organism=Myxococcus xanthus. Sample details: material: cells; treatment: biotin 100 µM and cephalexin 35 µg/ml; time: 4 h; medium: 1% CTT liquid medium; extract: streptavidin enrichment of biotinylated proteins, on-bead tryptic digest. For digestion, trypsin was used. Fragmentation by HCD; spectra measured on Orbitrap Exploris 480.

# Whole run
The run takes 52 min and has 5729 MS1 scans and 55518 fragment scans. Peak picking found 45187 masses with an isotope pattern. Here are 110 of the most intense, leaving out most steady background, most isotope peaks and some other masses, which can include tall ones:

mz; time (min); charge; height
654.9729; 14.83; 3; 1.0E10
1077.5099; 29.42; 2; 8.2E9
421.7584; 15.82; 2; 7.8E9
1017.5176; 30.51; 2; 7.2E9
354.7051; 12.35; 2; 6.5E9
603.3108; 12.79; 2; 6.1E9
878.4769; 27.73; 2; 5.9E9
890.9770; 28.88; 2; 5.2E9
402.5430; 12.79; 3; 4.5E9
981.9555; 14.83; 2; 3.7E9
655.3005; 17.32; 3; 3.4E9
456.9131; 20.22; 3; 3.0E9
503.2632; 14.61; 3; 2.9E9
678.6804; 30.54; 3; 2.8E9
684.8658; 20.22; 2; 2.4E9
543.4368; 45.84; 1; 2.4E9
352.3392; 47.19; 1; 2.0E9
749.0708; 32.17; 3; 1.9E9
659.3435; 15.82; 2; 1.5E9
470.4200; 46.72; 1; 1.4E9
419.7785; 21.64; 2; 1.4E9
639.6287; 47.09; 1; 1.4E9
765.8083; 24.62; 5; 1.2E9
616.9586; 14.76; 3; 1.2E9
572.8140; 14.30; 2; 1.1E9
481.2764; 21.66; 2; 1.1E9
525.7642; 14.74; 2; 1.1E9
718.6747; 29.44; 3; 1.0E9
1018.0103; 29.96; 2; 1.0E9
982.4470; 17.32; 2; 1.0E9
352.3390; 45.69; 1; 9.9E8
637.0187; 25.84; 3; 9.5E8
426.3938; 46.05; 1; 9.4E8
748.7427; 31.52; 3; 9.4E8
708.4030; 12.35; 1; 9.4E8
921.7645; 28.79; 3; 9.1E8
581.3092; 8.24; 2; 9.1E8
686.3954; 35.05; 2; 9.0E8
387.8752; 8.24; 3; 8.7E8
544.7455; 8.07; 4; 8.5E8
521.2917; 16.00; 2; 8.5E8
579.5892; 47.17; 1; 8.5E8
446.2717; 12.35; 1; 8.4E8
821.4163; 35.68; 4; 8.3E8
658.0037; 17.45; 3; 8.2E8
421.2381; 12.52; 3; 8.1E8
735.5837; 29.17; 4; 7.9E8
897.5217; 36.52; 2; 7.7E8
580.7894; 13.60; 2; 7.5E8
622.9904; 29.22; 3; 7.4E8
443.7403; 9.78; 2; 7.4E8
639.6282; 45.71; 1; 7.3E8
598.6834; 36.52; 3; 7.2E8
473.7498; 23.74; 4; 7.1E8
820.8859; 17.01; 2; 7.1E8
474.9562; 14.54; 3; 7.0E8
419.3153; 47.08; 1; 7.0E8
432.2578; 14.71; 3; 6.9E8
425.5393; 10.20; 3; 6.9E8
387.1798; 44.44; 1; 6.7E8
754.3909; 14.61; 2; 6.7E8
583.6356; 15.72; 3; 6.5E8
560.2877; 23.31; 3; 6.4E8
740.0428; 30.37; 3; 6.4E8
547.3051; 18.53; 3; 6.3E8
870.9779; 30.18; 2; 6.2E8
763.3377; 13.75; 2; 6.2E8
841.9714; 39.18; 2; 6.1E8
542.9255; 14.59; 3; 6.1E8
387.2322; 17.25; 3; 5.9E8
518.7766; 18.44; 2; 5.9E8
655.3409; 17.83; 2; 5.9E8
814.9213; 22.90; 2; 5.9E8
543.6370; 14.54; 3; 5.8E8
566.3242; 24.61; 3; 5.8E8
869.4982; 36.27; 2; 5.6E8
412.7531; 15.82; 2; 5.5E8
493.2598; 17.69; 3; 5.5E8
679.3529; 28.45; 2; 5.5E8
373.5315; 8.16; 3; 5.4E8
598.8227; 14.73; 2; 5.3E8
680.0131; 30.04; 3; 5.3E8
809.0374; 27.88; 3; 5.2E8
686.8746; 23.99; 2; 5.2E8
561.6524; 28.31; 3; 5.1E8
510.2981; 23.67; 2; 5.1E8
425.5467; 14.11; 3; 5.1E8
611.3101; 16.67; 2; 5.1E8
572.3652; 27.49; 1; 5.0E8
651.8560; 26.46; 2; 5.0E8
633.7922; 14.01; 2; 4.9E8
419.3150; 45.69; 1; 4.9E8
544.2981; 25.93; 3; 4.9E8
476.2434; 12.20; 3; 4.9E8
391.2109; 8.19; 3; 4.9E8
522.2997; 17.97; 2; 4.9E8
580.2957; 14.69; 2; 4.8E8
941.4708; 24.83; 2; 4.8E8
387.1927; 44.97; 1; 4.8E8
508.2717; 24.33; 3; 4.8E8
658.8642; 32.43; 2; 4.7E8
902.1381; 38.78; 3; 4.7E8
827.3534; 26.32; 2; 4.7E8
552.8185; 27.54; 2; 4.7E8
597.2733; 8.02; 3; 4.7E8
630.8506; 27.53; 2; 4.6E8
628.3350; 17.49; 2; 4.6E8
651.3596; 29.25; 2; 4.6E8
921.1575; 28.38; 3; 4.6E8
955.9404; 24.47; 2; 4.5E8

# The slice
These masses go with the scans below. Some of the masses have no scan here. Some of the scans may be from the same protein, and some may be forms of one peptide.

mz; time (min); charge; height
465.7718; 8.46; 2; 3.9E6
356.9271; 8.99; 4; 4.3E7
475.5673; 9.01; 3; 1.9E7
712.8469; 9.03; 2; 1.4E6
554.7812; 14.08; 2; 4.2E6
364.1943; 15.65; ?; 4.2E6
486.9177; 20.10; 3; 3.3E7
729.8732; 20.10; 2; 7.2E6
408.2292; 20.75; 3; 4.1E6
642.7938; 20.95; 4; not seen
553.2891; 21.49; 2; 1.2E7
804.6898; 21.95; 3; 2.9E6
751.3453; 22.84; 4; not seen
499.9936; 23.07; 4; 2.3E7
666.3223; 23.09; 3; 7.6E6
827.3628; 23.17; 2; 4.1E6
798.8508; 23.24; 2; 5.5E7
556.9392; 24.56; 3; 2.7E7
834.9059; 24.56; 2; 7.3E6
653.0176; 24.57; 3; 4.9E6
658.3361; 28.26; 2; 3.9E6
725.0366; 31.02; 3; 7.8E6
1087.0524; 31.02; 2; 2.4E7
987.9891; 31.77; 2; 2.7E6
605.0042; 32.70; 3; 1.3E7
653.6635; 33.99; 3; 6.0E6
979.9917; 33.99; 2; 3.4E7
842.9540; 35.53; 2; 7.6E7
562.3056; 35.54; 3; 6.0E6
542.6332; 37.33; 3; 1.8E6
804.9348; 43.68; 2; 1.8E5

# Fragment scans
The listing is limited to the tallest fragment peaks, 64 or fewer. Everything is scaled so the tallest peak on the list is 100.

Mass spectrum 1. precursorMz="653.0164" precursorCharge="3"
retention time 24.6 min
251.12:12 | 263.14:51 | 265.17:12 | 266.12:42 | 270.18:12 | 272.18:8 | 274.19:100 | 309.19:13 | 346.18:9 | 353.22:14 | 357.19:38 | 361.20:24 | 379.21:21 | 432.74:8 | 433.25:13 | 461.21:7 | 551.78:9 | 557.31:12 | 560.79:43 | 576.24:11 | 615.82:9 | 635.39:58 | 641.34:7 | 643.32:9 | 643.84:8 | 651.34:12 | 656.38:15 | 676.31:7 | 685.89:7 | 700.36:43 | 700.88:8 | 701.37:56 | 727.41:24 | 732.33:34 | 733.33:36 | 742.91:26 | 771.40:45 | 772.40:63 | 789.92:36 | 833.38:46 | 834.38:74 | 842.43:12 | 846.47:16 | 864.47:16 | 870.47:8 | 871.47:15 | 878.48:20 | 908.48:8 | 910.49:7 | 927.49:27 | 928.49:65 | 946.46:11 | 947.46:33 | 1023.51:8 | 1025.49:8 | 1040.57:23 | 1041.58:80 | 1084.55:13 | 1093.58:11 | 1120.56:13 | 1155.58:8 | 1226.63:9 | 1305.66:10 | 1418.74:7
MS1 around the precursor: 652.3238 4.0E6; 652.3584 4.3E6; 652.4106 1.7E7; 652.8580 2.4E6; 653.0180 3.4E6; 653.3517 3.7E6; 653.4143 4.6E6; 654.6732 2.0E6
Assignments: y2 +VR (274.19) | y5 +APD (557.31) | y6 +V (656.38) | y7 +A (727.41) | y8 +H (864.47) | y8^2+ (432.74) | y10 +GY (1084.55) | y11 +A (1155.58) | y12 +A (1226.63) | y16^2+ (789.92) | y17^2+ +L (846.47) | y18^2+ +Q (910.49) | b2 +HQ (266.12) | b3 +L (379.21) | b11 (1093.58) | b12^2+ +H (615.82) | b13^2+ +A (651.34) | b14^2+ +V (700.88) | b17^2+ +APD (842.43) | b3-H2O (361.20) | internal PALA (353.22)
Likeliest peptide: HQLPALAAAGYHAVAPDVR
Assignment confidence: firm
Another precursor seems to contribute: LGWLTGVDDNGR [z=2] - y3 (346.18) | b3 (357.19) | y4 (461.21) | y5 (576.24) | y7 (732.33) | y8 (833.38) | y9 (946.46)

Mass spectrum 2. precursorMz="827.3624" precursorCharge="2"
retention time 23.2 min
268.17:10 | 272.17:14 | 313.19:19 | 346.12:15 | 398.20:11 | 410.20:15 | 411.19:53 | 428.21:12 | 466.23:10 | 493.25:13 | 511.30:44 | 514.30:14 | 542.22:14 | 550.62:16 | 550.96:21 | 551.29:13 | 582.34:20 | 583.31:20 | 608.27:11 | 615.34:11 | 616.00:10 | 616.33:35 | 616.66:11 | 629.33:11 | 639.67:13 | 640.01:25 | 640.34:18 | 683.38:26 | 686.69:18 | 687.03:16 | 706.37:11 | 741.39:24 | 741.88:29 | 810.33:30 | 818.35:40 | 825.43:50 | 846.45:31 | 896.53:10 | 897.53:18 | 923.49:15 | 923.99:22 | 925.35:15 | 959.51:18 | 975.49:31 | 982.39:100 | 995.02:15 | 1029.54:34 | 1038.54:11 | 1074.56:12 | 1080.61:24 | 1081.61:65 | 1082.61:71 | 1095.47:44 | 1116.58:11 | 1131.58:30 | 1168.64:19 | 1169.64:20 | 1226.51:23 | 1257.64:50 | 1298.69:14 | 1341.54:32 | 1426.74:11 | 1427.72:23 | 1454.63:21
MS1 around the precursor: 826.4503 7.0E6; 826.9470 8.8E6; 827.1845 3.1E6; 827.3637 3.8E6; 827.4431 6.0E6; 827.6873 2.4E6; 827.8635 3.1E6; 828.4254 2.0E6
Assignments: y4 (608.27) | y6 +SD (810.33) | y8 +GD (982.39) | y9 +L (1095.47) | y10 +M (1226.51) | y11 +D (1341.54) | y12 +L (1454.63) | b3 +QAL (313.19) | b4 +D (428.21) | b4-H2O (410.20) | b4-NH3 (411.19) | b5-NH3 (542.22) | precursor-H2O^2+ (818.35)
Likeliest peptide: QALDMLGDSDD(cam)FNR
Assignment confidence: speculative

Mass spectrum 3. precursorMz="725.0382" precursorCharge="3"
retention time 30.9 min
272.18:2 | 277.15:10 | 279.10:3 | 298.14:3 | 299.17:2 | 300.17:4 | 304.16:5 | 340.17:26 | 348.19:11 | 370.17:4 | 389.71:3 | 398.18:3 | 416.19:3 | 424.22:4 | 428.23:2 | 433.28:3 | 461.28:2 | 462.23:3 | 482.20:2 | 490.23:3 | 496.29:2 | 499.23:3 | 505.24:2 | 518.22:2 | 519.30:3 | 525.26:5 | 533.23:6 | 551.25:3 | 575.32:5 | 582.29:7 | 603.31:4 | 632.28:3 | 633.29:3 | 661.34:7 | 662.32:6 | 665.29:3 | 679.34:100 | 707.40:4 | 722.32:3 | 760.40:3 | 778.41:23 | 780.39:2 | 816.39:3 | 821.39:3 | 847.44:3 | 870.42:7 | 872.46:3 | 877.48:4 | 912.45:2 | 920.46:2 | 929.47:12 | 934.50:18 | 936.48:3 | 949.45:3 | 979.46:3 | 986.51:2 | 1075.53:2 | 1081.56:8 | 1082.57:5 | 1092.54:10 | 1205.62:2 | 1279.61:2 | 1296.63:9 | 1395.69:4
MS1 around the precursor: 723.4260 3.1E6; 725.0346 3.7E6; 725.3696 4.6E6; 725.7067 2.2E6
Assignments: y3 +NYK (424.22) | y4 +T (525.26) | y5 +G (582.29) | y6 +P (679.34) | y6^2+ (340.17) | y7 +V (778.41) | y7^2+ (389.71) | y8 +V (877.48) | y9 +G (934.50) | y10 +F (1081.56) | b2 +LY (277.15) | b3 +A (348.19) | b4 +I (461.28) | b5 +N (575.32) | b8 +PEA (872.46) | b9 +G (929.47) | b10 +Y (1092.54) | b12 +FG (1296.63) | b13 +V (1395.69) | y6-H2O (661.34) | y7-H2O (760.40) | b9-NH3 (912.45) | b12-NH3 (1279.61) | a4 (433.28) | internal PEA (298.14) | internal AIN (299.17) | internal FGV (304.16) | internal PGTN (370.17) | internal YAIN (462.23) | internal PEAGY (518.22) | internal PGTNY (533.23) | internal PEAGYF (665.29)
Likeliest peptide: LYAINPEAGYFGVVPGTNYK
Assignment confidence: firm

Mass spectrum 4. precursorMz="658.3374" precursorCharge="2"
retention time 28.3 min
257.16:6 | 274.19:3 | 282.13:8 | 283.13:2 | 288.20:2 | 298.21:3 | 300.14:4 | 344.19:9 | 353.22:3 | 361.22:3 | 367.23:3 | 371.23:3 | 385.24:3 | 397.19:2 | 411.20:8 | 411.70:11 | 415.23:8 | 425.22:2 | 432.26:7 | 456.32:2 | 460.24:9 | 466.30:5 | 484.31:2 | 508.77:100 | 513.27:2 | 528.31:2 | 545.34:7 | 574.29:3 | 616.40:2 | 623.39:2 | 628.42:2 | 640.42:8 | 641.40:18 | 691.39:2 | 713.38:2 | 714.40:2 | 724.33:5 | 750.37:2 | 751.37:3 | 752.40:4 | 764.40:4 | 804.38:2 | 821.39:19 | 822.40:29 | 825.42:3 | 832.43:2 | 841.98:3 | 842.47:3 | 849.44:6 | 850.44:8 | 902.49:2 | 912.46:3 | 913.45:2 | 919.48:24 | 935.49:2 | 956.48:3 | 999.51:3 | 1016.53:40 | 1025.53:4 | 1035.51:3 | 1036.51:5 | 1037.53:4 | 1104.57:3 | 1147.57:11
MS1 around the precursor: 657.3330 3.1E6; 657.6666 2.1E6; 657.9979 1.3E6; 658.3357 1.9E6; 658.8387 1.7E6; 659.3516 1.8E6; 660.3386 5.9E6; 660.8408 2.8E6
Assignments: y5 (691.39) | y7 +PM (919.48) | y7^2+ (460.24) | y8 +P (1016.53) | y8^2+ (508.77) | y9 +M (1147.57) | y9^2+ (574.29) | b3 +APM (300.14) | b4 +P (397.19) | y8-NH3 (999.51) | b3-H2O (282.13)
Likeliest peptide: APMPPMQLFQR
Assignment confidence: good
Another precursor seems to contribute: KTYDIEVWLPGQNSYR [z=3] - y3 (425.22) | y6 (724.33) | b6 (750.37) | y7 (821.39) | b8 (1035.51)

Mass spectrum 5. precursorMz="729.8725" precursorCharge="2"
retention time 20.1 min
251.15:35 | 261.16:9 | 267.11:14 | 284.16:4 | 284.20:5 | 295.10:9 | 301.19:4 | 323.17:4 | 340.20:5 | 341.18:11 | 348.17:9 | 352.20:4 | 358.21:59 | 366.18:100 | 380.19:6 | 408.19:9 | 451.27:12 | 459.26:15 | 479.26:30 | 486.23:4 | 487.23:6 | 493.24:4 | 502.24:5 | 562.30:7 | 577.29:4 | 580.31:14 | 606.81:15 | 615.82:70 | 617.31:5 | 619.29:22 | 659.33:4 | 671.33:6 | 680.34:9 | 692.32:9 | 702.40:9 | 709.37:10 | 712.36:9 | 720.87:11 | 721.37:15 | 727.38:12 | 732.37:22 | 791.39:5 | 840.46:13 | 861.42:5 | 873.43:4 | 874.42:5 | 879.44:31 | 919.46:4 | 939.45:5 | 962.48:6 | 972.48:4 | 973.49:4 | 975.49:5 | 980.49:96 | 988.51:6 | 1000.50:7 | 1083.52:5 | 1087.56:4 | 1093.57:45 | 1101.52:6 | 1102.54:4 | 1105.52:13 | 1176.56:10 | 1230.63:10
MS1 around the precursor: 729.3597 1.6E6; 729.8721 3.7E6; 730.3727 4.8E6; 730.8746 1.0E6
Assignments: y2 +NK (261.16) | y3 +P (358.21) | y4 +T (459.26) | y5 +C(cam) (619.29) | y6 +I (732.37) | y7 +F (879.44) | y8 +T (980.49) | y9 +L (1093.57) | y10 +H (1230.63) | y10^2+ (615.82) | y11^2+ +E (680.34) | b3 +VEH (366.18) | b4 +L (479.26) | b5 +T (580.31) | b6 +F (727.38) | b7 +I (840.46) | b8 +C(cam) (1000.50) | y3-H2O (340.20) | y3-NH3 (341.18) | y7-H2O (861.42) | y8-H2O (962.48) | y10-H2O^2+ (606.81) | y11-H2O^2+ (671.33) | b3-H2O (348.17) | b5-H2O (562.30) | b6-H2O (709.37) | b9-H2O (1083.52) | a4 (451.27) | precursor-H2O^2+ (720.87) | internal HL (251.15) | internal EH (267.11) | internal HLT (352.20) | internal EHL (380.19) | precursor-H2O^2+ M+1 (721.37)
Likeliest peptide: VEHLTFIC(cam)TPNK
Assignment confidence: firm

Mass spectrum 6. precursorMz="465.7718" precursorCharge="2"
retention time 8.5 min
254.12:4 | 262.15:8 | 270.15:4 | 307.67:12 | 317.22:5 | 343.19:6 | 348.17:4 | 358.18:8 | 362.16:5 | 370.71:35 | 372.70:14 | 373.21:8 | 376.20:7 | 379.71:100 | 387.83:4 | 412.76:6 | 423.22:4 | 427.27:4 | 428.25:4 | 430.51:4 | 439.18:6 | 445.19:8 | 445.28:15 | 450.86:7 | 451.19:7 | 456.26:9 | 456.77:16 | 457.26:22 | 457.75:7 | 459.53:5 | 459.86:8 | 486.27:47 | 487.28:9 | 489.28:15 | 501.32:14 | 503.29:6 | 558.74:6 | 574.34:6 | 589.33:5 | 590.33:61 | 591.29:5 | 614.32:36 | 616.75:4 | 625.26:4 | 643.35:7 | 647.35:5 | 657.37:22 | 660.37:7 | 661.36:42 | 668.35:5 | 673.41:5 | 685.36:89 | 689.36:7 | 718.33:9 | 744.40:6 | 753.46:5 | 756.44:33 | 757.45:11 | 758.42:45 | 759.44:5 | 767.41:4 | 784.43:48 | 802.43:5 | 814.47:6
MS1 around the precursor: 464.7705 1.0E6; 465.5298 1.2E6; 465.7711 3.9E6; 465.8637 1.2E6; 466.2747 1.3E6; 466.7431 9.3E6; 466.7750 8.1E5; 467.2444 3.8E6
Assignments: y3 +AVK (317.22) | y4 +Q (445.28) | b4 (486.27) | b5 +Q (614.32) | b5^2+ (307.67) | b6 +A (685.36) | b6^2+ (343.19) | b7 +V (784.43) | y4-H2O (427.27) | y4-NH3 (428.25) | b7-NH3 (767.41) | a6 (657.37) | a7 (756.44) | precursor-H2O^2+ (456.77) | precursor-NH3^2+ (457.26)
Likeliest peptide: RLTDQAVK
Assignment confidence: firm

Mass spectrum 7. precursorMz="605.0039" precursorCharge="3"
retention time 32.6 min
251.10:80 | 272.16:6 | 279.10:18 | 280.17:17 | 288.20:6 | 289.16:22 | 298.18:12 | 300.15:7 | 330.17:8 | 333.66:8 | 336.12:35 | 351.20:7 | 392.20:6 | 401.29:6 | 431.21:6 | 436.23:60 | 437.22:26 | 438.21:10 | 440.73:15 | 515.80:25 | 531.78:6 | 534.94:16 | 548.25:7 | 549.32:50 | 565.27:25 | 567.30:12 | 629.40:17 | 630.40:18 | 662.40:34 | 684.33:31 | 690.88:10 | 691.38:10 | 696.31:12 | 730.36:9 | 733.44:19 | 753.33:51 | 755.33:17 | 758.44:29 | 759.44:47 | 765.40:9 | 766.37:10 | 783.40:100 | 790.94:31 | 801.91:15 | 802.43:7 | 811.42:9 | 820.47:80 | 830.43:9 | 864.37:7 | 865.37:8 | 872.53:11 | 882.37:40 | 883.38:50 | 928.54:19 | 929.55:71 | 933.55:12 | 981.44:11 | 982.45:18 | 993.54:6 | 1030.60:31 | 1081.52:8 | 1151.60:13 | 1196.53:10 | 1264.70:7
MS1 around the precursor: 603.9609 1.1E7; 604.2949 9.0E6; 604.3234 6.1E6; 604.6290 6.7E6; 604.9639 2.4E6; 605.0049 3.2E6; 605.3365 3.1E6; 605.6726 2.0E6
Assignments: y3 +GGR (289.16) | y4 +F (436.23) | y5 +I (549.32) | y6 +L (662.40) | y7 +A (733.44) | y8 +S (820.47) | y9 +I (933.55) | y10 +P (1030.60) | y10^2+ (515.80) | b7 (684.33) | b8 +V (783.40) | b8^2+ (392.20) | b9^2+ +P (440.73) | b10 +I (993.54) | b12 +SA (1151.60) | b13 +L (1264.70) | b7-H2O^2+ (333.66) | b8-NH3 (766.37) | b11-H2O^2+ (531.78) | b12-H2O^2+ (567.30) | internal ISA (272.16) | internal PIS-H2O (280.17) | internal PIS (298.18)
Likeliest peptide: KANDPTGVPISALIFGGR
Assignment confidence: firm

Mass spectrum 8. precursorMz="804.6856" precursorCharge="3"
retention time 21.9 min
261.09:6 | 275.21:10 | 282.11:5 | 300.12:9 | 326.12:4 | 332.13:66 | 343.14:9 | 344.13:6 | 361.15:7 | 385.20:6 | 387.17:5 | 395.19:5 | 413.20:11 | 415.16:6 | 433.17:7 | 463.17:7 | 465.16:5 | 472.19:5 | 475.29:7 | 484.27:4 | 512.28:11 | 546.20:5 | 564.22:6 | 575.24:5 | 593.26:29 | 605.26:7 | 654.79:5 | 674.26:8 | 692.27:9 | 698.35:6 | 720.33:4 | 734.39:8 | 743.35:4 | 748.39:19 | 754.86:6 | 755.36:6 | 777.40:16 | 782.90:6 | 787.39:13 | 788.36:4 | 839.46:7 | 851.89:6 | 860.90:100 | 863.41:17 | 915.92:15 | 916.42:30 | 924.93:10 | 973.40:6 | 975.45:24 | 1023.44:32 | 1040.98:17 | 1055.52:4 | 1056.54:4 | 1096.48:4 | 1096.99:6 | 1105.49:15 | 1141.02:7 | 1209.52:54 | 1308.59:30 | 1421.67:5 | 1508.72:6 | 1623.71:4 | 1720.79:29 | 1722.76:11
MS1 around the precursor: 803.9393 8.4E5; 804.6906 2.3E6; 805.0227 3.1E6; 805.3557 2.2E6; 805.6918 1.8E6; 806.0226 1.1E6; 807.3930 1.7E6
Assignments: y2 +KK (275.21) | y4 +AE (475.29) | y7 +GSE (748.39) | y8 +D (863.41) | y9 +C(cam) (1023.44) | y10 +W (1209.52) | y10^2+ (605.26) | y11 +V (1308.59) | y11^2+ (654.79) | y12 +I (1421.67) | y13 +S (1508.72) | y13^2+ (754.86) | y14 +D (1623.71) | y15 +P (1720.79) | y15^2+ (860.90) | y16^2+ +Q (924.93) | y17^2+ +T (975.45) | y18^2+ +M (1040.98) | y19^2+ +E (1105.49) | y20^2+ +A (1141.02) | b3 +MAE (332.13) | b4 +M (463.17) | b5 +T (564.22) | b6 +Q (692.27) | y15-H2O^2+ (851.89) | y16-H2O^2+ (915.92) | y16-NH3^2+ (916.42) | y19-H2O^2+ (1096.48) | y19-NH3^2+ (1096.99) | b5-H2O (546.20) | b6-H2O (674.26) | internal EM (261.09) | internal PDS-H2O (282.11) | internal PDS (300.12) | internal MTQ-H2O (343.14) | internal MTQ (361.15) | internal PDSI (413.20) | internal PDSIVW (698.35) | y13^2+ M+1 (755.36)
Likeliest peptide: MAEMTQPDSIVWC(cam)DGSEAEKK
Assignment confidence: firm

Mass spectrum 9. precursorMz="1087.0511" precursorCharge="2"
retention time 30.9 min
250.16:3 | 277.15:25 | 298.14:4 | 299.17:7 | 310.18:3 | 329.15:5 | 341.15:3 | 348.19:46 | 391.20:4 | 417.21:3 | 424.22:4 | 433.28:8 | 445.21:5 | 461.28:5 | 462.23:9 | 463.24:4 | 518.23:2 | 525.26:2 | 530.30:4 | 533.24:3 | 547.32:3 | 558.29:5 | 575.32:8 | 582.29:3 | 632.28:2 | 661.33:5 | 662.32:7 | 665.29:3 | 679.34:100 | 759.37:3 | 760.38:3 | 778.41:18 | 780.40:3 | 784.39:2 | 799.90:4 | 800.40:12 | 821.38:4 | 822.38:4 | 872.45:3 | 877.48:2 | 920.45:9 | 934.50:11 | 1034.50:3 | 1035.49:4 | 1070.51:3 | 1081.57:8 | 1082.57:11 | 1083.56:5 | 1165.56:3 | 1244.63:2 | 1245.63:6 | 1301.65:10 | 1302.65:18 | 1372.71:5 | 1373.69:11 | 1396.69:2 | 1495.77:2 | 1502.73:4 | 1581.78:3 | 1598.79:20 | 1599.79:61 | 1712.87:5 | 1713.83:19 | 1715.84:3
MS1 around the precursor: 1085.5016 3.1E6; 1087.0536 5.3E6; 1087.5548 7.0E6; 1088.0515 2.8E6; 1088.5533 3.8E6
The same neutral mass as scan 3, in a different charge state and at about the same time. The peaks in common include that scan's y3, y4, y5, y6, y7, y8, y9 and y10.
Assignments: y2 +YK (310.18) | y3 +N (424.22) | y4 +T (525.26) | y5 +G (582.29) | y6 +P (679.34) | y7 +V (778.41) | y8 +V (877.48) | y9 +G (934.50) | y10 +F (1081.57) | y11 +Y (1244.63) | y12 +G (1301.65) | y15 +PEA (1598.79) | y15^2+ (799.90) | b2 +LY (277.15) | b3 +A (348.19) | b4 +I (461.28) | b5 +N (575.32) | b8 +PEA (872.45) | y6-H2O (661.33) | b5-NH3 (558.29) | b7-NH3 (784.39) | a4 (433.28) | a5 (547.32) | internal PEA (298.14) | internal AIN (299.17) | internal NPE (341.15) | internal PGTNY (533.24) | internal PEAGYF (665.29)
Likeliest peptide: LYAINPEAGYFGVVPGTNYK
Assignment confidence: firm

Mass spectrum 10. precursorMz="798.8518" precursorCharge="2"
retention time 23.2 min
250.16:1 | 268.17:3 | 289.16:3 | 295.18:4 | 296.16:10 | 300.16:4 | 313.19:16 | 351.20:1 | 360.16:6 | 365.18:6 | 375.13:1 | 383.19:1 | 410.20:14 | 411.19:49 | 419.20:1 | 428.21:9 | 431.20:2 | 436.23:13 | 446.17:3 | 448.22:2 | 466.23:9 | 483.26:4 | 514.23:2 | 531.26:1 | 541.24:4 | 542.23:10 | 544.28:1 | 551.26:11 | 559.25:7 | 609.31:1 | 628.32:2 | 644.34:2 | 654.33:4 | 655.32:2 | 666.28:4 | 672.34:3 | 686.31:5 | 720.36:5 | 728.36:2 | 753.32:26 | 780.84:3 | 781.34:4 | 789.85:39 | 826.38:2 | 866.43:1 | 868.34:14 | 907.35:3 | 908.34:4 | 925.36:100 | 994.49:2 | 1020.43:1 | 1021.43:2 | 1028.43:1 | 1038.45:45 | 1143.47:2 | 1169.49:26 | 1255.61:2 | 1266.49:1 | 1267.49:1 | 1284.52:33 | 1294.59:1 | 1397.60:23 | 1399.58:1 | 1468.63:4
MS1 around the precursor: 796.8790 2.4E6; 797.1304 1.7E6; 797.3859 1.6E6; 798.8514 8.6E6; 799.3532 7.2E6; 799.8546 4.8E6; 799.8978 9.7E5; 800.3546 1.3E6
Assignments: y2 +NR (289.16) | y3 +F (436.23) | y4 +D (551.26) | y5 +D (666.28) | y6 +S (753.32) | y7 +D (868.34) | y8 +G (925.36) | y9 +L (1038.45) | y10 +M (1169.49) | y11 +D (1284.52) | y12 +L (1397.60) | y13 +A (1468.63) | b3 +QAL (313.19) | b4 +D (428.21) | b5 +M (559.25) | b6 +L (672.34) | y3-NH3 (419.20) | y8-H2O (907.35) | y8-NH3 (908.34) | y9-H2O (1020.43) | y11-NH3 (1267.49) | b3-H2O (295.18) | b3-NH3 (296.16) | b4-H2O (410.20) | b4-NH3 (411.19) | b5-H2O (541.24) | b5-NH3 (542.23) | b6-H2O (654.33) | b6-NH3 (655.32) | b8-H2O (826.38) | b10-H2O (1028.43) | b11-H2O (1143.47) | a5 (531.26) | a6 (644.34) | precursor-H2O^2+ (789.85) | internal ALD (300.16) | internal LDM (360.16) | internal ALDM (431.20) | y9-H2O M+1 (1021.43)
Likeliest peptide: QALDMLGDSDDFNR
Assignment confidence: firm

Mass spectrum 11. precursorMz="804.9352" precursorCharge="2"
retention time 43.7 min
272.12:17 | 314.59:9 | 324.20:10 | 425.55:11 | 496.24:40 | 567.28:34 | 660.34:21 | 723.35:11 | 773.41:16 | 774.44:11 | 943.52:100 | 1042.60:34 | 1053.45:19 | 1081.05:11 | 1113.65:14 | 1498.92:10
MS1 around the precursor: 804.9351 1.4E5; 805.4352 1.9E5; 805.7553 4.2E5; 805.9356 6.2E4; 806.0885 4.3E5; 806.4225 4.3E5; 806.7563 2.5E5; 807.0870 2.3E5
Assignments: y6 (660.34) | y7 +L (773.41) | y9 +GL (943.52) | y10 +V (1042.60) | b3 +(pyro)-QLV (324.20) | b5 +GD (496.24) | b6 +A (567.28) | internal VGD (272.12)
Likeliest peptide: (pyro)-QLVGDAVGLLDALGER
Assignment confidence: good

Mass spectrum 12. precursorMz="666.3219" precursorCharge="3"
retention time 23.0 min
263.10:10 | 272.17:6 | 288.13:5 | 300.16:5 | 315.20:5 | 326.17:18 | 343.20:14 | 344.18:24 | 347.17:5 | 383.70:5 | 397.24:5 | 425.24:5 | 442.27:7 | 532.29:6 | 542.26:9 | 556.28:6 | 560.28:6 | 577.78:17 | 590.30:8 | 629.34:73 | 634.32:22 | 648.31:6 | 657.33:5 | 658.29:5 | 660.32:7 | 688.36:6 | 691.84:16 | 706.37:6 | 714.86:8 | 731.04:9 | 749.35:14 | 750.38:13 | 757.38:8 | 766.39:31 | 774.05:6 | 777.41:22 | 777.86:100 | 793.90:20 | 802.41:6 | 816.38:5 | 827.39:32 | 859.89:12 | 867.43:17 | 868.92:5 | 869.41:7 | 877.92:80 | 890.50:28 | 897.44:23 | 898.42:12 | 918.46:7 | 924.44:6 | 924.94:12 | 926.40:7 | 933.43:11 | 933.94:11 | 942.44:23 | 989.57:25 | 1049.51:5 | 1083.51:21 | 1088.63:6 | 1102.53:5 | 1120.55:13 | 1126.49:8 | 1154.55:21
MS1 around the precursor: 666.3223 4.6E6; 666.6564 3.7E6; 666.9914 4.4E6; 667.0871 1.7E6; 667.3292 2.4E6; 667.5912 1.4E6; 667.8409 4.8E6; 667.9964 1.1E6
Assignments: y3 +DGR (347.17) | y5 +GK (532.29) | y6 +P (629.34) | y7 +H (766.39) | y7^2+ (383.70) | y8 +M (897.44) | y9 +W (1083.51) | y9^2+ (542.26) | y10 +A (1154.55) | y10^2+ (577.78) | y11^2+ +I (634.32) | y12^2+ +D (691.84) | y13^2+ +D (749.35) | y14^2+ +G (777.86) | y15^2+ +V (827.39) | y16^2+ +T (877.92) | y17^2+ +E (942.44) | b3 +IET (344.18) | y16-H2O^2+ (868.92) | y16-NH3^2+ (869.41) | y17-H2O^2+ (933.43) | b3-H2O (326.17) | b4-H2O (425.24) | precursor-H2O^3+ (660.32) | internal DIA (300.16)
Likeliest peptide: IETVGDDIAWMHPGKDGR
Assignment confidence: firm

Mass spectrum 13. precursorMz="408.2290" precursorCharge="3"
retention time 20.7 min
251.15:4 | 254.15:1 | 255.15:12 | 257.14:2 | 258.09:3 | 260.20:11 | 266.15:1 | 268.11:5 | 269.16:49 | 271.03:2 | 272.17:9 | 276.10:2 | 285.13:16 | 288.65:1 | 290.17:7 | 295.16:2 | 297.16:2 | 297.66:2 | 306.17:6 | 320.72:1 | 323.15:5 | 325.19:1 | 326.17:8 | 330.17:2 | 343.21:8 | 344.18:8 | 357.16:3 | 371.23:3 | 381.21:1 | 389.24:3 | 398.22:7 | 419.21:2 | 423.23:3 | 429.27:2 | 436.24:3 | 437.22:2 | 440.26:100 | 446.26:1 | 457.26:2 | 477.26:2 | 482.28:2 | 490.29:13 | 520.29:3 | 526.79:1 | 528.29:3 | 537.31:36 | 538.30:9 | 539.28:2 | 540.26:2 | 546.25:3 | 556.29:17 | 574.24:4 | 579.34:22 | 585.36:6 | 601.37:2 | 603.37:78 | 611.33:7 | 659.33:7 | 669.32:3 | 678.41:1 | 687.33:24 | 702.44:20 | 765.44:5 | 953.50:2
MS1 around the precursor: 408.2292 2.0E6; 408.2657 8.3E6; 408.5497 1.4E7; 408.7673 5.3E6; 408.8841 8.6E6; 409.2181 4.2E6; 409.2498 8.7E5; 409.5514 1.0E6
Assignments: y4 (482.28) | y5 +P (579.34) | y5^2+ (290.17) | y6 +V (678.41) | y7 +S (765.44) | y9 +GM (953.50) | y9^2+ (477.26) | y10^2+ +V (526.79)
Likeliest peptide: AVVGMSVPHLGR
Assignment confidence: good
Another precursor seems to contribute: FHLTGMPPAPR [z=3] - y2 (272.17) | b2 (285.13) | y3 (343.21) | b3 (398.22) | y4 (440.26) | y5 (537.31) | b5 (556.29) | b6 (687.33)

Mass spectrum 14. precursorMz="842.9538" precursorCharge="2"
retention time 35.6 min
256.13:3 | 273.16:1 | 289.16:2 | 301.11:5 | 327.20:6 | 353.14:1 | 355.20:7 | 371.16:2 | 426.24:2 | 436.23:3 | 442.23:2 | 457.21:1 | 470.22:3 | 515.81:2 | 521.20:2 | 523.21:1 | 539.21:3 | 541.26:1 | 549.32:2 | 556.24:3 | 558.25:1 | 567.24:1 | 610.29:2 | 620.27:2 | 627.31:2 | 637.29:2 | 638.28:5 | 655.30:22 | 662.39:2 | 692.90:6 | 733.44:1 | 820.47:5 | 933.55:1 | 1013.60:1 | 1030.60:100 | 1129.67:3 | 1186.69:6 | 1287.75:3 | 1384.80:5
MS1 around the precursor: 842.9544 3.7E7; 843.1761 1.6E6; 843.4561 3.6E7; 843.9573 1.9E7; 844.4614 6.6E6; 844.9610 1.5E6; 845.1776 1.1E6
Compared with scan 7, the neutral mass is about 128.10 Da lighter. Shared peaks include that scan's y4, y5, y6, y7, y8, y9, y10 and y10^2+. Moved by the same mass: scan 7's b7 to 556.24 (b6 here), b8 to 655.30 (b7 here).
Assignments: y3 +GGR (289.16) | y4 +F (436.23) | y5 +I (549.32) | y6 +L (662.39) | y7 +A (733.44) | y8 +S (820.47) | y9 +I (933.55) | y10 +P (1030.60) | y10^2+ (515.81) | y11 +V (1129.67) | y12 +G (1186.69) | y13 +T (1287.75) | y14 +P (1384.80) | y14^2+ (692.90) | b3 +AND (301.11) | b6 +PTG (556.24) | b7 +V (655.30) | b6-NH3 (539.21) | b7-H2O (637.29) | b7-NH3 (638.28) | a7 (627.31) | internal PTG (256.13) | internal PTGV (355.20) | internal DPTG (371.16)
Likeliest peptide: ANDPTGVPISALIFGGR
Assignment confidence: firm

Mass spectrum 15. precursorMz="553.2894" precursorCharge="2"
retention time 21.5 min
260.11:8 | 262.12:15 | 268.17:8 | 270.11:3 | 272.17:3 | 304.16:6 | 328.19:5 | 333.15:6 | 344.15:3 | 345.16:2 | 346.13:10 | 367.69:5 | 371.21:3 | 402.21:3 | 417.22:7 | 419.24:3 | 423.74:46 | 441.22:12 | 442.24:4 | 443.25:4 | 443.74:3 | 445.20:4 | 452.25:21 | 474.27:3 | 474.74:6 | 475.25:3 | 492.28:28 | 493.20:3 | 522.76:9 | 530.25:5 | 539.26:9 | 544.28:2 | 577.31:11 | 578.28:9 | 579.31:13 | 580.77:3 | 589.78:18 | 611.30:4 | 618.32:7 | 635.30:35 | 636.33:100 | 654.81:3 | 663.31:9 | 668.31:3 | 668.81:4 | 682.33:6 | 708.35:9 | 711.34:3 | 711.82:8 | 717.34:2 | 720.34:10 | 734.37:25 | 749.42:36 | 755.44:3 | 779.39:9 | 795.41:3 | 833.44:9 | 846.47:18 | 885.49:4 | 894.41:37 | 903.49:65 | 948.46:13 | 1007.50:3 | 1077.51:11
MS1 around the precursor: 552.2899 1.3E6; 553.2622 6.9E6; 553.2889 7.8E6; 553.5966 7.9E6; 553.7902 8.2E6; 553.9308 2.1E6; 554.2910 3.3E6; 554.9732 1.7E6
Assignments: y4 (492.28) | y5 +S (579.31) | y6 +G (636.33) | y7 +I (749.42) | y8 +P (846.47) | y8^2+ (423.74) | y9 +G (903.49) | y9^2+ (452.25) | b3 +AMG (260.11) | y4-H2O (474.27) | y4-NH3 (475.25) | y6-H2O (618.32) | y9-H2O (885.49) | y9-H2O^2+ (443.25) | y9-NH3^2+ (443.74) | precursor-H2O^2+ (544.28) | internal GPI (268.17)
Likeliest peptide: AMGPIGSPFTK
Assignment confidence: firm

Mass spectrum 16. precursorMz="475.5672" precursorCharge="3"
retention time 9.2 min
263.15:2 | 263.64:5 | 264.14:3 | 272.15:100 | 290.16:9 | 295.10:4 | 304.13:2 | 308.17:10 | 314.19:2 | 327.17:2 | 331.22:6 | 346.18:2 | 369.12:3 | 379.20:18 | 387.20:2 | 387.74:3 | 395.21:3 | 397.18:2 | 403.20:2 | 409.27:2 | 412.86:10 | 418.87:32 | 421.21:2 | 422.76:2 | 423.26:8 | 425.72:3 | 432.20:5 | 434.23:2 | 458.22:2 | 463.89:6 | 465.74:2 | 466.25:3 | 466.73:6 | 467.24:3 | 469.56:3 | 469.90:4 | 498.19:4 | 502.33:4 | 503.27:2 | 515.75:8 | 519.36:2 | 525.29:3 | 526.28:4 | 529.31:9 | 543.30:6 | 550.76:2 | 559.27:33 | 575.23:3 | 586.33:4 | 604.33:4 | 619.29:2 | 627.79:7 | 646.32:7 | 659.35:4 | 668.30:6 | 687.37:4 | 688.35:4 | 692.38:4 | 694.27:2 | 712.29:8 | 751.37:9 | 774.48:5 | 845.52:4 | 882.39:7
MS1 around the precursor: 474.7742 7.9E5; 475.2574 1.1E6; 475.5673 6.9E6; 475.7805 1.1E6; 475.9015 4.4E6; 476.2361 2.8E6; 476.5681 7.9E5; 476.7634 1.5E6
Assignments: y2 +RR (331.22) | y4 +PD (543.30) | y4^2+ (272.15) | y6^2+ +VD (379.20) | y9^2+ +TGD (515.75) | y10^2+ +S (559.27) | y11^2+ +H (627.79) | y11^3+ (418.87) | b3 +GLH (308.17) | b4 +S (395.21) | b7 +TGD (668.30) | b9 +VD (882.39) | y2-NH3 (314.19) | y4-H2O (525.29) | y4-NH3 (526.28) | y4-H2O^2+ (263.15) | y4-NH3^2+ (263.64) | b3-H2O (290.16) | precursor-H2O^3+ (469.56) | precursor-H2O^3+ M+1 (469.90)
Likeliest peptide: GLHSTGDVDPDRR
Assignment confidence: firm

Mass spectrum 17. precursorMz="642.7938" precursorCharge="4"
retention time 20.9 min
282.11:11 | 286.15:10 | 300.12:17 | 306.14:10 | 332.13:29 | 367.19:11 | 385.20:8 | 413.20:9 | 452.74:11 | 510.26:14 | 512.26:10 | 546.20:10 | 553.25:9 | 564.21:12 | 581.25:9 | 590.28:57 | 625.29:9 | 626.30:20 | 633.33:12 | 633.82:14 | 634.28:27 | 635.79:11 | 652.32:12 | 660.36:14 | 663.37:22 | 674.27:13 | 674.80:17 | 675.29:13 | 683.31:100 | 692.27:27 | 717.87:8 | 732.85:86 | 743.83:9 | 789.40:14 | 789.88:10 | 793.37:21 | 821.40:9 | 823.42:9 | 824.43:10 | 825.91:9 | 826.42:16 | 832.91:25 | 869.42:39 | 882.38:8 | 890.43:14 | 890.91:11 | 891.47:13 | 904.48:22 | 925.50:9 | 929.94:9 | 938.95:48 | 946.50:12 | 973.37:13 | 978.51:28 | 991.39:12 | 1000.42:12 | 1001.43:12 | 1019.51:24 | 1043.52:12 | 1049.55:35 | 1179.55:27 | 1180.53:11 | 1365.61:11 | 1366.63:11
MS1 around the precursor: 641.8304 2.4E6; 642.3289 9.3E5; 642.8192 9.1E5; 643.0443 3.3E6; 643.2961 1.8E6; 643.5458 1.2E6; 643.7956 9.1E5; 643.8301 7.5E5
Against scan 8, this peptide measures about 156.11 Da heavier. Recurring here: scan 8's b3, b5 and b6. Moved by the same mass, divided by the ion's charge: that scan's y7 to 904.48 (y8 here), y8 to 1019.51 (y9 here), y9 to 1179.55 (y10 here), y10 to 1365.61 (y11 here), y10^2+ to 683.31 (y11^2+ here).
Assignments: y8 (904.48) | y8^2+ (452.74) | y9 +D (1019.51) | y9^2+ (510.26) | y10 +C(cam) (1179.55) | y10^2+ (590.28) | y11 +W (1365.61) | y11^2+ (683.31) | y12^2+ +V (732.85) | y13^2+ +I (789.40) | y14^2+ +S (832.91) | y15^2+ +D (890.43) | y16^2+ +P (938.95) | y16^3+ (626.30) | b3 +MAE (332.13) | b5 +MT (564.21) | b6 +Q (692.27) | b9 +PDS (991.39) | y11-NH3^2+ (674.80) | y16-H2O^2+ (929.94) | b5-H2O (546.20) | b6-H2O (674.27) | b9-H2O (973.37) | internal PDS-H2O (282.11) | internal PDS (300.12) | internal PDSI (413.20)
Likeliest peptide: MAEMTQPDSIVWC(cam)DGSEAEKKR
Assignment confidence: firm

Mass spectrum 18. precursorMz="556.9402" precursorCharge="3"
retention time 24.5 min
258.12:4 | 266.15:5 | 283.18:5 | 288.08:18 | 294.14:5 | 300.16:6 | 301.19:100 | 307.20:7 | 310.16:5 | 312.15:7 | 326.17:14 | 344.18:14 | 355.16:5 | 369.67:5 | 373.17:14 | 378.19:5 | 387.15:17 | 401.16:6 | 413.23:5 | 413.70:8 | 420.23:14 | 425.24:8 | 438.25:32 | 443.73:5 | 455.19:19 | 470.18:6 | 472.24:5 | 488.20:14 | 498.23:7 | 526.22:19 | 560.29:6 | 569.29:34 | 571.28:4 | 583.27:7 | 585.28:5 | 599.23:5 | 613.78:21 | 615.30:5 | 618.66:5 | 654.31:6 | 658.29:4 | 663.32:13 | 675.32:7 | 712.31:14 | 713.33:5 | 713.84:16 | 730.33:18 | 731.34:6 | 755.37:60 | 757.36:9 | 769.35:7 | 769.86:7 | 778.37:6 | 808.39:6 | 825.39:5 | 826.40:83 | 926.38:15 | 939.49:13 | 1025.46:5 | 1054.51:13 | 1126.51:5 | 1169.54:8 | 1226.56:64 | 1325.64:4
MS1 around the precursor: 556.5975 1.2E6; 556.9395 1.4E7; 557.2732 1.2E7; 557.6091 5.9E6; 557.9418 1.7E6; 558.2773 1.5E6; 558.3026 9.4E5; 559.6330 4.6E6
Against scan 12, this peptide measures about 328.15 Da lighter. Shared peaks include scan 12's b3. Shifted by that mass, divided by the ion's charge: scan 12's y6 to 301.19 (y3 here), y7 to 438.25 (y4 here), y8 to 569.29 (y5 here), y9 to 755.37 (y6 here), y9^2+ to 378.19 (y6^2+ here).
Assignments: y3 +PGK (301.19) | y4 +H (438.25) | y5 +M (569.29) | y6 +W (755.37) | y6^2+ (378.19) | y7 +A (826.40) | y7^2+ (413.70) | y8 +I (939.49) | y9 +D (1054.51) | y10 +D (1169.54) | y11 +G (1226.56) | y11^2+ (613.78) | y12 +V (1325.64) | y12^2+ (663.32) | y13^2+ +T (713.84) | y14^2+ +E (778.37) | b3 +IET (344.18) | b6 +VGD (615.30) | b7 +D (730.33) | y3-H2O (283.18) | y4-H2O (420.23) | y6-NH3^2+ (369.67) | y12-H2O^2+ (654.31) | y14-NH3^2+ (769.86) | b3-H2O (326.17) | b4-H2O (425.24) | b7-H2O (712.31) | internal AW (258.12) | internal GDD (288.08) | internal DIA (300.16) | internal TVGD (373.17) | internal VGDD (387.15) | internal WMH (455.19) | internal AWMH (526.22)
Likeliest peptide: IETVGDDIAWMHPGK
Assignment confidence: firm

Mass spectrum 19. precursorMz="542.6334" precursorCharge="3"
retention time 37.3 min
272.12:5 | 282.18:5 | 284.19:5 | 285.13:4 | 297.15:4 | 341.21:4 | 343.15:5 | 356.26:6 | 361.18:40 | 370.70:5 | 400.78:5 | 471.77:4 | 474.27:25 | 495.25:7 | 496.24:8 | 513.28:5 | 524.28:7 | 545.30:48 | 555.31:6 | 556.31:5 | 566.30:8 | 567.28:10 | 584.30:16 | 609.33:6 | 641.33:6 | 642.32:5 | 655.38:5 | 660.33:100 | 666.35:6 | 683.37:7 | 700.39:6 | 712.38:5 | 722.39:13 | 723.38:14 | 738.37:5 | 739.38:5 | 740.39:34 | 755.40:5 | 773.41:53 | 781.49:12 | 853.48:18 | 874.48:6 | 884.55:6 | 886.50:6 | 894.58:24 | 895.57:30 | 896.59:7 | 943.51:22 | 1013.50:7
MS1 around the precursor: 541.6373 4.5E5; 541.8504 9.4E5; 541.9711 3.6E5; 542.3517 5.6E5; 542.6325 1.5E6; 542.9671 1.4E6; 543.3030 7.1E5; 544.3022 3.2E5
Against scan 11, this peptide measures about 17.02 Da heavier. The peaks in common include that scan's y6, y7 and y9. Shifted by that mass: that scan's b3 to 341.21, b6 to 584.30.
Assignments: y3 +GER (361.18) | y4 +L (474.27) | y5 +A (545.30) | y6 +D (660.33) | y7 +L (773.41) | y8 +L (886.50) | y9 +G (943.51) | b3 +QLV (341.21) | b6 +GDA (584.30) | b7 +V (683.37) | b8 +G (740.39) | b9 +L (853.48) | y6-H2O (642.32) | y7-H2O (755.40) | b5-H2O (495.25) | b5-NH3 (496.24) | b6-H2O (566.30) | b7-NH3 (666.35) | b8-H2O (722.39) | a6 (556.31) | internal VGD (272.12)
Likeliest peptide: QLVGDAVGLLDALGER
Assignment confidence: firm

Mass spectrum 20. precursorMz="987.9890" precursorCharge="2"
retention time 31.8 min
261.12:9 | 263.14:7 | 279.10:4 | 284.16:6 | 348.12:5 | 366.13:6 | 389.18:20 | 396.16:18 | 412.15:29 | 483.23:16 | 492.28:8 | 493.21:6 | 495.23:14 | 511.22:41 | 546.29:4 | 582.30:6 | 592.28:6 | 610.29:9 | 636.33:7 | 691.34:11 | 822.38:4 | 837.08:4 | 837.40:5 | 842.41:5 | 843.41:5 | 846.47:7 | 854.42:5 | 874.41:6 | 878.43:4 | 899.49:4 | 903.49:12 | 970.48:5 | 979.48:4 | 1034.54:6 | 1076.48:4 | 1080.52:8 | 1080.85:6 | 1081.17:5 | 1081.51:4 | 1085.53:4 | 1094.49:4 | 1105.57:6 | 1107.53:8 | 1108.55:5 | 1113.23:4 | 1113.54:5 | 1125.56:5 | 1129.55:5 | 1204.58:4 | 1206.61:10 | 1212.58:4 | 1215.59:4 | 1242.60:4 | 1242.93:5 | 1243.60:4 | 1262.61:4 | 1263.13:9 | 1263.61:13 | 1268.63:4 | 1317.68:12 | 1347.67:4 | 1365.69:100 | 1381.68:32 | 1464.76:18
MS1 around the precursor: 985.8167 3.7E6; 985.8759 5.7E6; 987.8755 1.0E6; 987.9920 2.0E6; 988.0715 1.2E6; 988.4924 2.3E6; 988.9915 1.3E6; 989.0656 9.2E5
Relative to scan 15, the neutral mass is about 869.40 Da heavier. Recurring here: scan 15's y4, y6, y8 and y9.
Assignments: y4 (492.28) | y6 +GS (636.33) | y8 +PI (846.47) | y9 +G (903.49) | y10 +M (1034.54) | y11 +A (1105.57) | y12 +Y (1268.63) | y13 +P (1365.69) | y14 +V (1464.76) | b3 +TM(ox)Y (412.15) | b4 +V (511.22) | b5 +V (610.29) | y13-H2O (1347.67) | b4-H2O (493.21) | b5-CH4SO (546.29) | b5-H2O (592.28) | a4 (483.23) | a5 (582.30) | precursor-NH3^2+ (979.48) | internal PY (261.12) | internal YV (263.14) | internal GSPF (389.18)
Likeliest peptide: TM(ox)YVVPYAMGPIGSPFTK
Assignment confidence: firm

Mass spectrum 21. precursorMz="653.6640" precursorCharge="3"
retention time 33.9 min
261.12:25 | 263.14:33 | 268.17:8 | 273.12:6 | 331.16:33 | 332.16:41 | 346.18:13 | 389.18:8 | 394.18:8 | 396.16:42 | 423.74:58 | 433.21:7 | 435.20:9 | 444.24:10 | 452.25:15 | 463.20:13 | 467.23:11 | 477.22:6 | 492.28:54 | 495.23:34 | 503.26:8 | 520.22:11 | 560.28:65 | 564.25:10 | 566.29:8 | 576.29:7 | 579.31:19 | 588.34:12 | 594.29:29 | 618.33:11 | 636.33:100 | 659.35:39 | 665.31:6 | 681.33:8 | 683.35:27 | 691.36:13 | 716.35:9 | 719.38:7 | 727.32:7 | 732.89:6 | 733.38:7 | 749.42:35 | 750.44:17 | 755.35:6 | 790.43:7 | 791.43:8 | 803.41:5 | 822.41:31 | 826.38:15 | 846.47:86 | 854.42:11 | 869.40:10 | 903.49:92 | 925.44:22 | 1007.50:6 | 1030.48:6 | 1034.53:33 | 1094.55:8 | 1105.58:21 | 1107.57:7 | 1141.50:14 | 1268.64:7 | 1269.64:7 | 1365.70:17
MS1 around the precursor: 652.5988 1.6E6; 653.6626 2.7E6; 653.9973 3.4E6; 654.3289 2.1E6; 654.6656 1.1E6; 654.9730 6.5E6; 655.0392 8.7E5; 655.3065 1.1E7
Against scan 20, the neutral mass is about 15.99 Da lighter. Shared peaks include that scan's y4, y6, y8, y9, y10, y11, y12 and y13. Shifted by that mass: scan 20's b3 to 396.16, b4 to 495.23, b5 to 594.29.
Assignments: y4 (492.28) | y5 +S (579.31) | y6 +G (636.33) | y7 +I (749.42) | y8 +P (846.47) | y8^2+ (423.74) | y9 +G (903.49) | y9^2+ (452.25) | y10 +M (1034.53) | y11 +A (1105.58) | y12 +Y (1268.64) | y13 +P (1365.70) | y13^2+ (683.35) | y14^2+ +V (732.89) | b3 +TMY (396.16) | b4 +V (495.23) | b5 +V (594.29) | b6 +P (691.36) | b7 +Y (854.42) | b8 +A (925.44) | y6-H2O (618.33) | b4-H2O (477.22) | b5-H2O (576.29) | a4 (467.23) | internal PY (261.12) | internal YV (263.14) | internal GPI (268.17) | internal PYA (332.16) | internal PFT (346.18) | internal GSPF (389.18) | internal MYV (394.18) | internal SPFT (433.21) | internal PYAM (463.20) | internal PYAMG (520.22) | y12 M+1 (1269.64)
Likeliest peptide: TMYVVPYAMGPIGSPFTK
Assignment confidence: firm

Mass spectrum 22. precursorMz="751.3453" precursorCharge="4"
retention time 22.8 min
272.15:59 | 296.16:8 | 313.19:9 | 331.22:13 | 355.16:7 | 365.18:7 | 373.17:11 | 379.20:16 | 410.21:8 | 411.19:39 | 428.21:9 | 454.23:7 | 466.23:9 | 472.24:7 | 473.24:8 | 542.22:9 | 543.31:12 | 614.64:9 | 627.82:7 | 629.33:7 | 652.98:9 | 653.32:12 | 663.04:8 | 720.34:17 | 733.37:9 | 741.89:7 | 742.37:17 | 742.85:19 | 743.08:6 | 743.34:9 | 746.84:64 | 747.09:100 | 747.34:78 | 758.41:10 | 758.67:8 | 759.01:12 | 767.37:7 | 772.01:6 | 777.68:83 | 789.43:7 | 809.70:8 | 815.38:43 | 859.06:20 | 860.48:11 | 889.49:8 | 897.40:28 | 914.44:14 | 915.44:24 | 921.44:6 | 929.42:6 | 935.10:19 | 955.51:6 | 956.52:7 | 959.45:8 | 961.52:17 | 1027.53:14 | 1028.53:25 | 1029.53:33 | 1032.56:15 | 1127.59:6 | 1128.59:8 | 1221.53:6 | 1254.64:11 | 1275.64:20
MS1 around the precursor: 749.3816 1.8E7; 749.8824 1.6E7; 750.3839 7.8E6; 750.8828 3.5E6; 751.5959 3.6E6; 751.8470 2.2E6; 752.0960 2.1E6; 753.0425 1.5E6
Relative to scan 16, this peptide measures about 1577.67 Da heavier. Recurring here: scan 16's y2, y4, y4^2+ and y6^2+.
Assignments: y2 +RR (331.22) | y4 +PD (543.31) | y4^2+ (272.15) | y6^2+ +VD (379.20) | y16^2+ (921.44) | y16^3+ (614.64) | y17^3+ +D (652.98) | y19^3+ +SD (720.34) | y20^3+ +D (758.67) | y21^3+ +G (777.68) | y22^3+ +L (815.38) | y23^3+ +M (859.06) | y24^3+ +D (897.40) | y25^3+ +L (935.10) | b3 +QAL (313.19) | b4 +D (428.21) | b3-NH3 (296.16) | b4-H2O (410.21) | b4-NH3 (411.19) | b5-NH3 (542.22) | b23-H2O^2+ (1221.53) | precursor-H2O^4+ (746.84) | precursor-NH3^4+ (747.09) | internal LGDS (373.17) | internal LDML (473.24) | y17^3+ M+1 (653.32) | precursor-NH3^4+ M+1 (747.34) | y20^3+ M+1 (759.01)
Likeliest peptide: QALDMLGDSDDFNRGLHSTGDVDPDRR
Assignment confidence: good

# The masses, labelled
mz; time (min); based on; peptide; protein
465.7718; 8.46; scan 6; RLTDQAVK; pckG
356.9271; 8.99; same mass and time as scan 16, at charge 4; GLHSTGDVDPDRR; pckG
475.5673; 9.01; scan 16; GLHSTGDVDPDRR; pckG
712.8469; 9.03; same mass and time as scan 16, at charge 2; GLHSTGDVDPDRR; pckG
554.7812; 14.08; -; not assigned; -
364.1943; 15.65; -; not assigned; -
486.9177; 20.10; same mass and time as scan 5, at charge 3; VEHLTFIC(cam)TPNK; pckG
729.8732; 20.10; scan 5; VEHLTFIC(cam)TPNK; pckG
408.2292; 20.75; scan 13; AVVGMSVPHLGR; Epoxide hydrolase (Q1DBS7)
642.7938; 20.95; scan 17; MAEMTQPDSIVWC(cam)DGSEAEKKR; pckG
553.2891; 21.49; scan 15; AMGPIGSPFTK; pckG
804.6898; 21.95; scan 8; MAEMTQPDSIVWC(cam)DGSEAEKK; pckG
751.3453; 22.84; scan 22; QALDMLGDSDDFNRGLHSTGDVDPDRR; pckG
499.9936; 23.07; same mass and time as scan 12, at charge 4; IETVGDDIAWMHPGKDGR; pckG
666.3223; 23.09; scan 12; IETVGDDIAWMHPGKDGR; pckG
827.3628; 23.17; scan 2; QALDMLGDSDD(cam)FNR (only a guess); pckG, if the peptide is right
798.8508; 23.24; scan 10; QALDMLGDSDDFNR; pckG
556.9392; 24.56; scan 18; IETVGDDIAWMHPGK; pckG
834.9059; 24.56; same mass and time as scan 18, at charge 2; IETVGDDIAWMHPGK; pckG
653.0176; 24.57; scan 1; HQLPALAAAGYHAVAPDVR; Epoxide hydrolase (Q1DBS7)
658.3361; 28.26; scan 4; APMPPMQLFQR; Epoxide hydrolase (Q1DBS7)
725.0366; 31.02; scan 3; LYAINPEAGYFGVVPGTNYK; pckG
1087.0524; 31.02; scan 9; LYAINPEAGYFGVVPGTNYK; pckG
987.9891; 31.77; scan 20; TM(ox)YVVPYAMGPIGSPFTK; pckG
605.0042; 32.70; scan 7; KANDPTGVPISALIFGGR; pckG
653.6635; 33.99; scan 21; TMYVVPYAMGPIGSPFTK; pckG
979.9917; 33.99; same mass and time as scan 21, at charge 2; TMYVVPYAMGPIGSPFTK; pckG
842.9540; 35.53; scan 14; ANDPTGVPISALIFGGR; pckG
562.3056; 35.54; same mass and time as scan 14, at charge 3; ANDPTGVPISALIFGGR; pckG
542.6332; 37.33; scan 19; QLVGDAVGLLDALGER; Epoxide hydrolase (Q1DBS7)
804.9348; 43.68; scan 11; (pyro)-QLVGDAVGLLDALGER; Epoxide hydrolase (Q1DBS7)

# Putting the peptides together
- Scans 1, 4, 11, 13 and 19: 4 peptides of Epoxide hydrolase (MXAN_1644, Q1DBS7). These scans cover residues 42-60, 78-93 and 120-142 of its 318 residues.
- Scans 3, 5, 6, 7, 8, 9, 10, 12, 14, 15, 16, 17, 18, 20, 21 and 22: 14 peptides of Phosphoenolpyruvate carboxykinase [GTP] (pckG, Q1DCV2). These scans cover residues 27-55, 83-94, 125-142, 166-192, 282-319 and 394-411 of its 597 residues. Scan 2 may belong here too.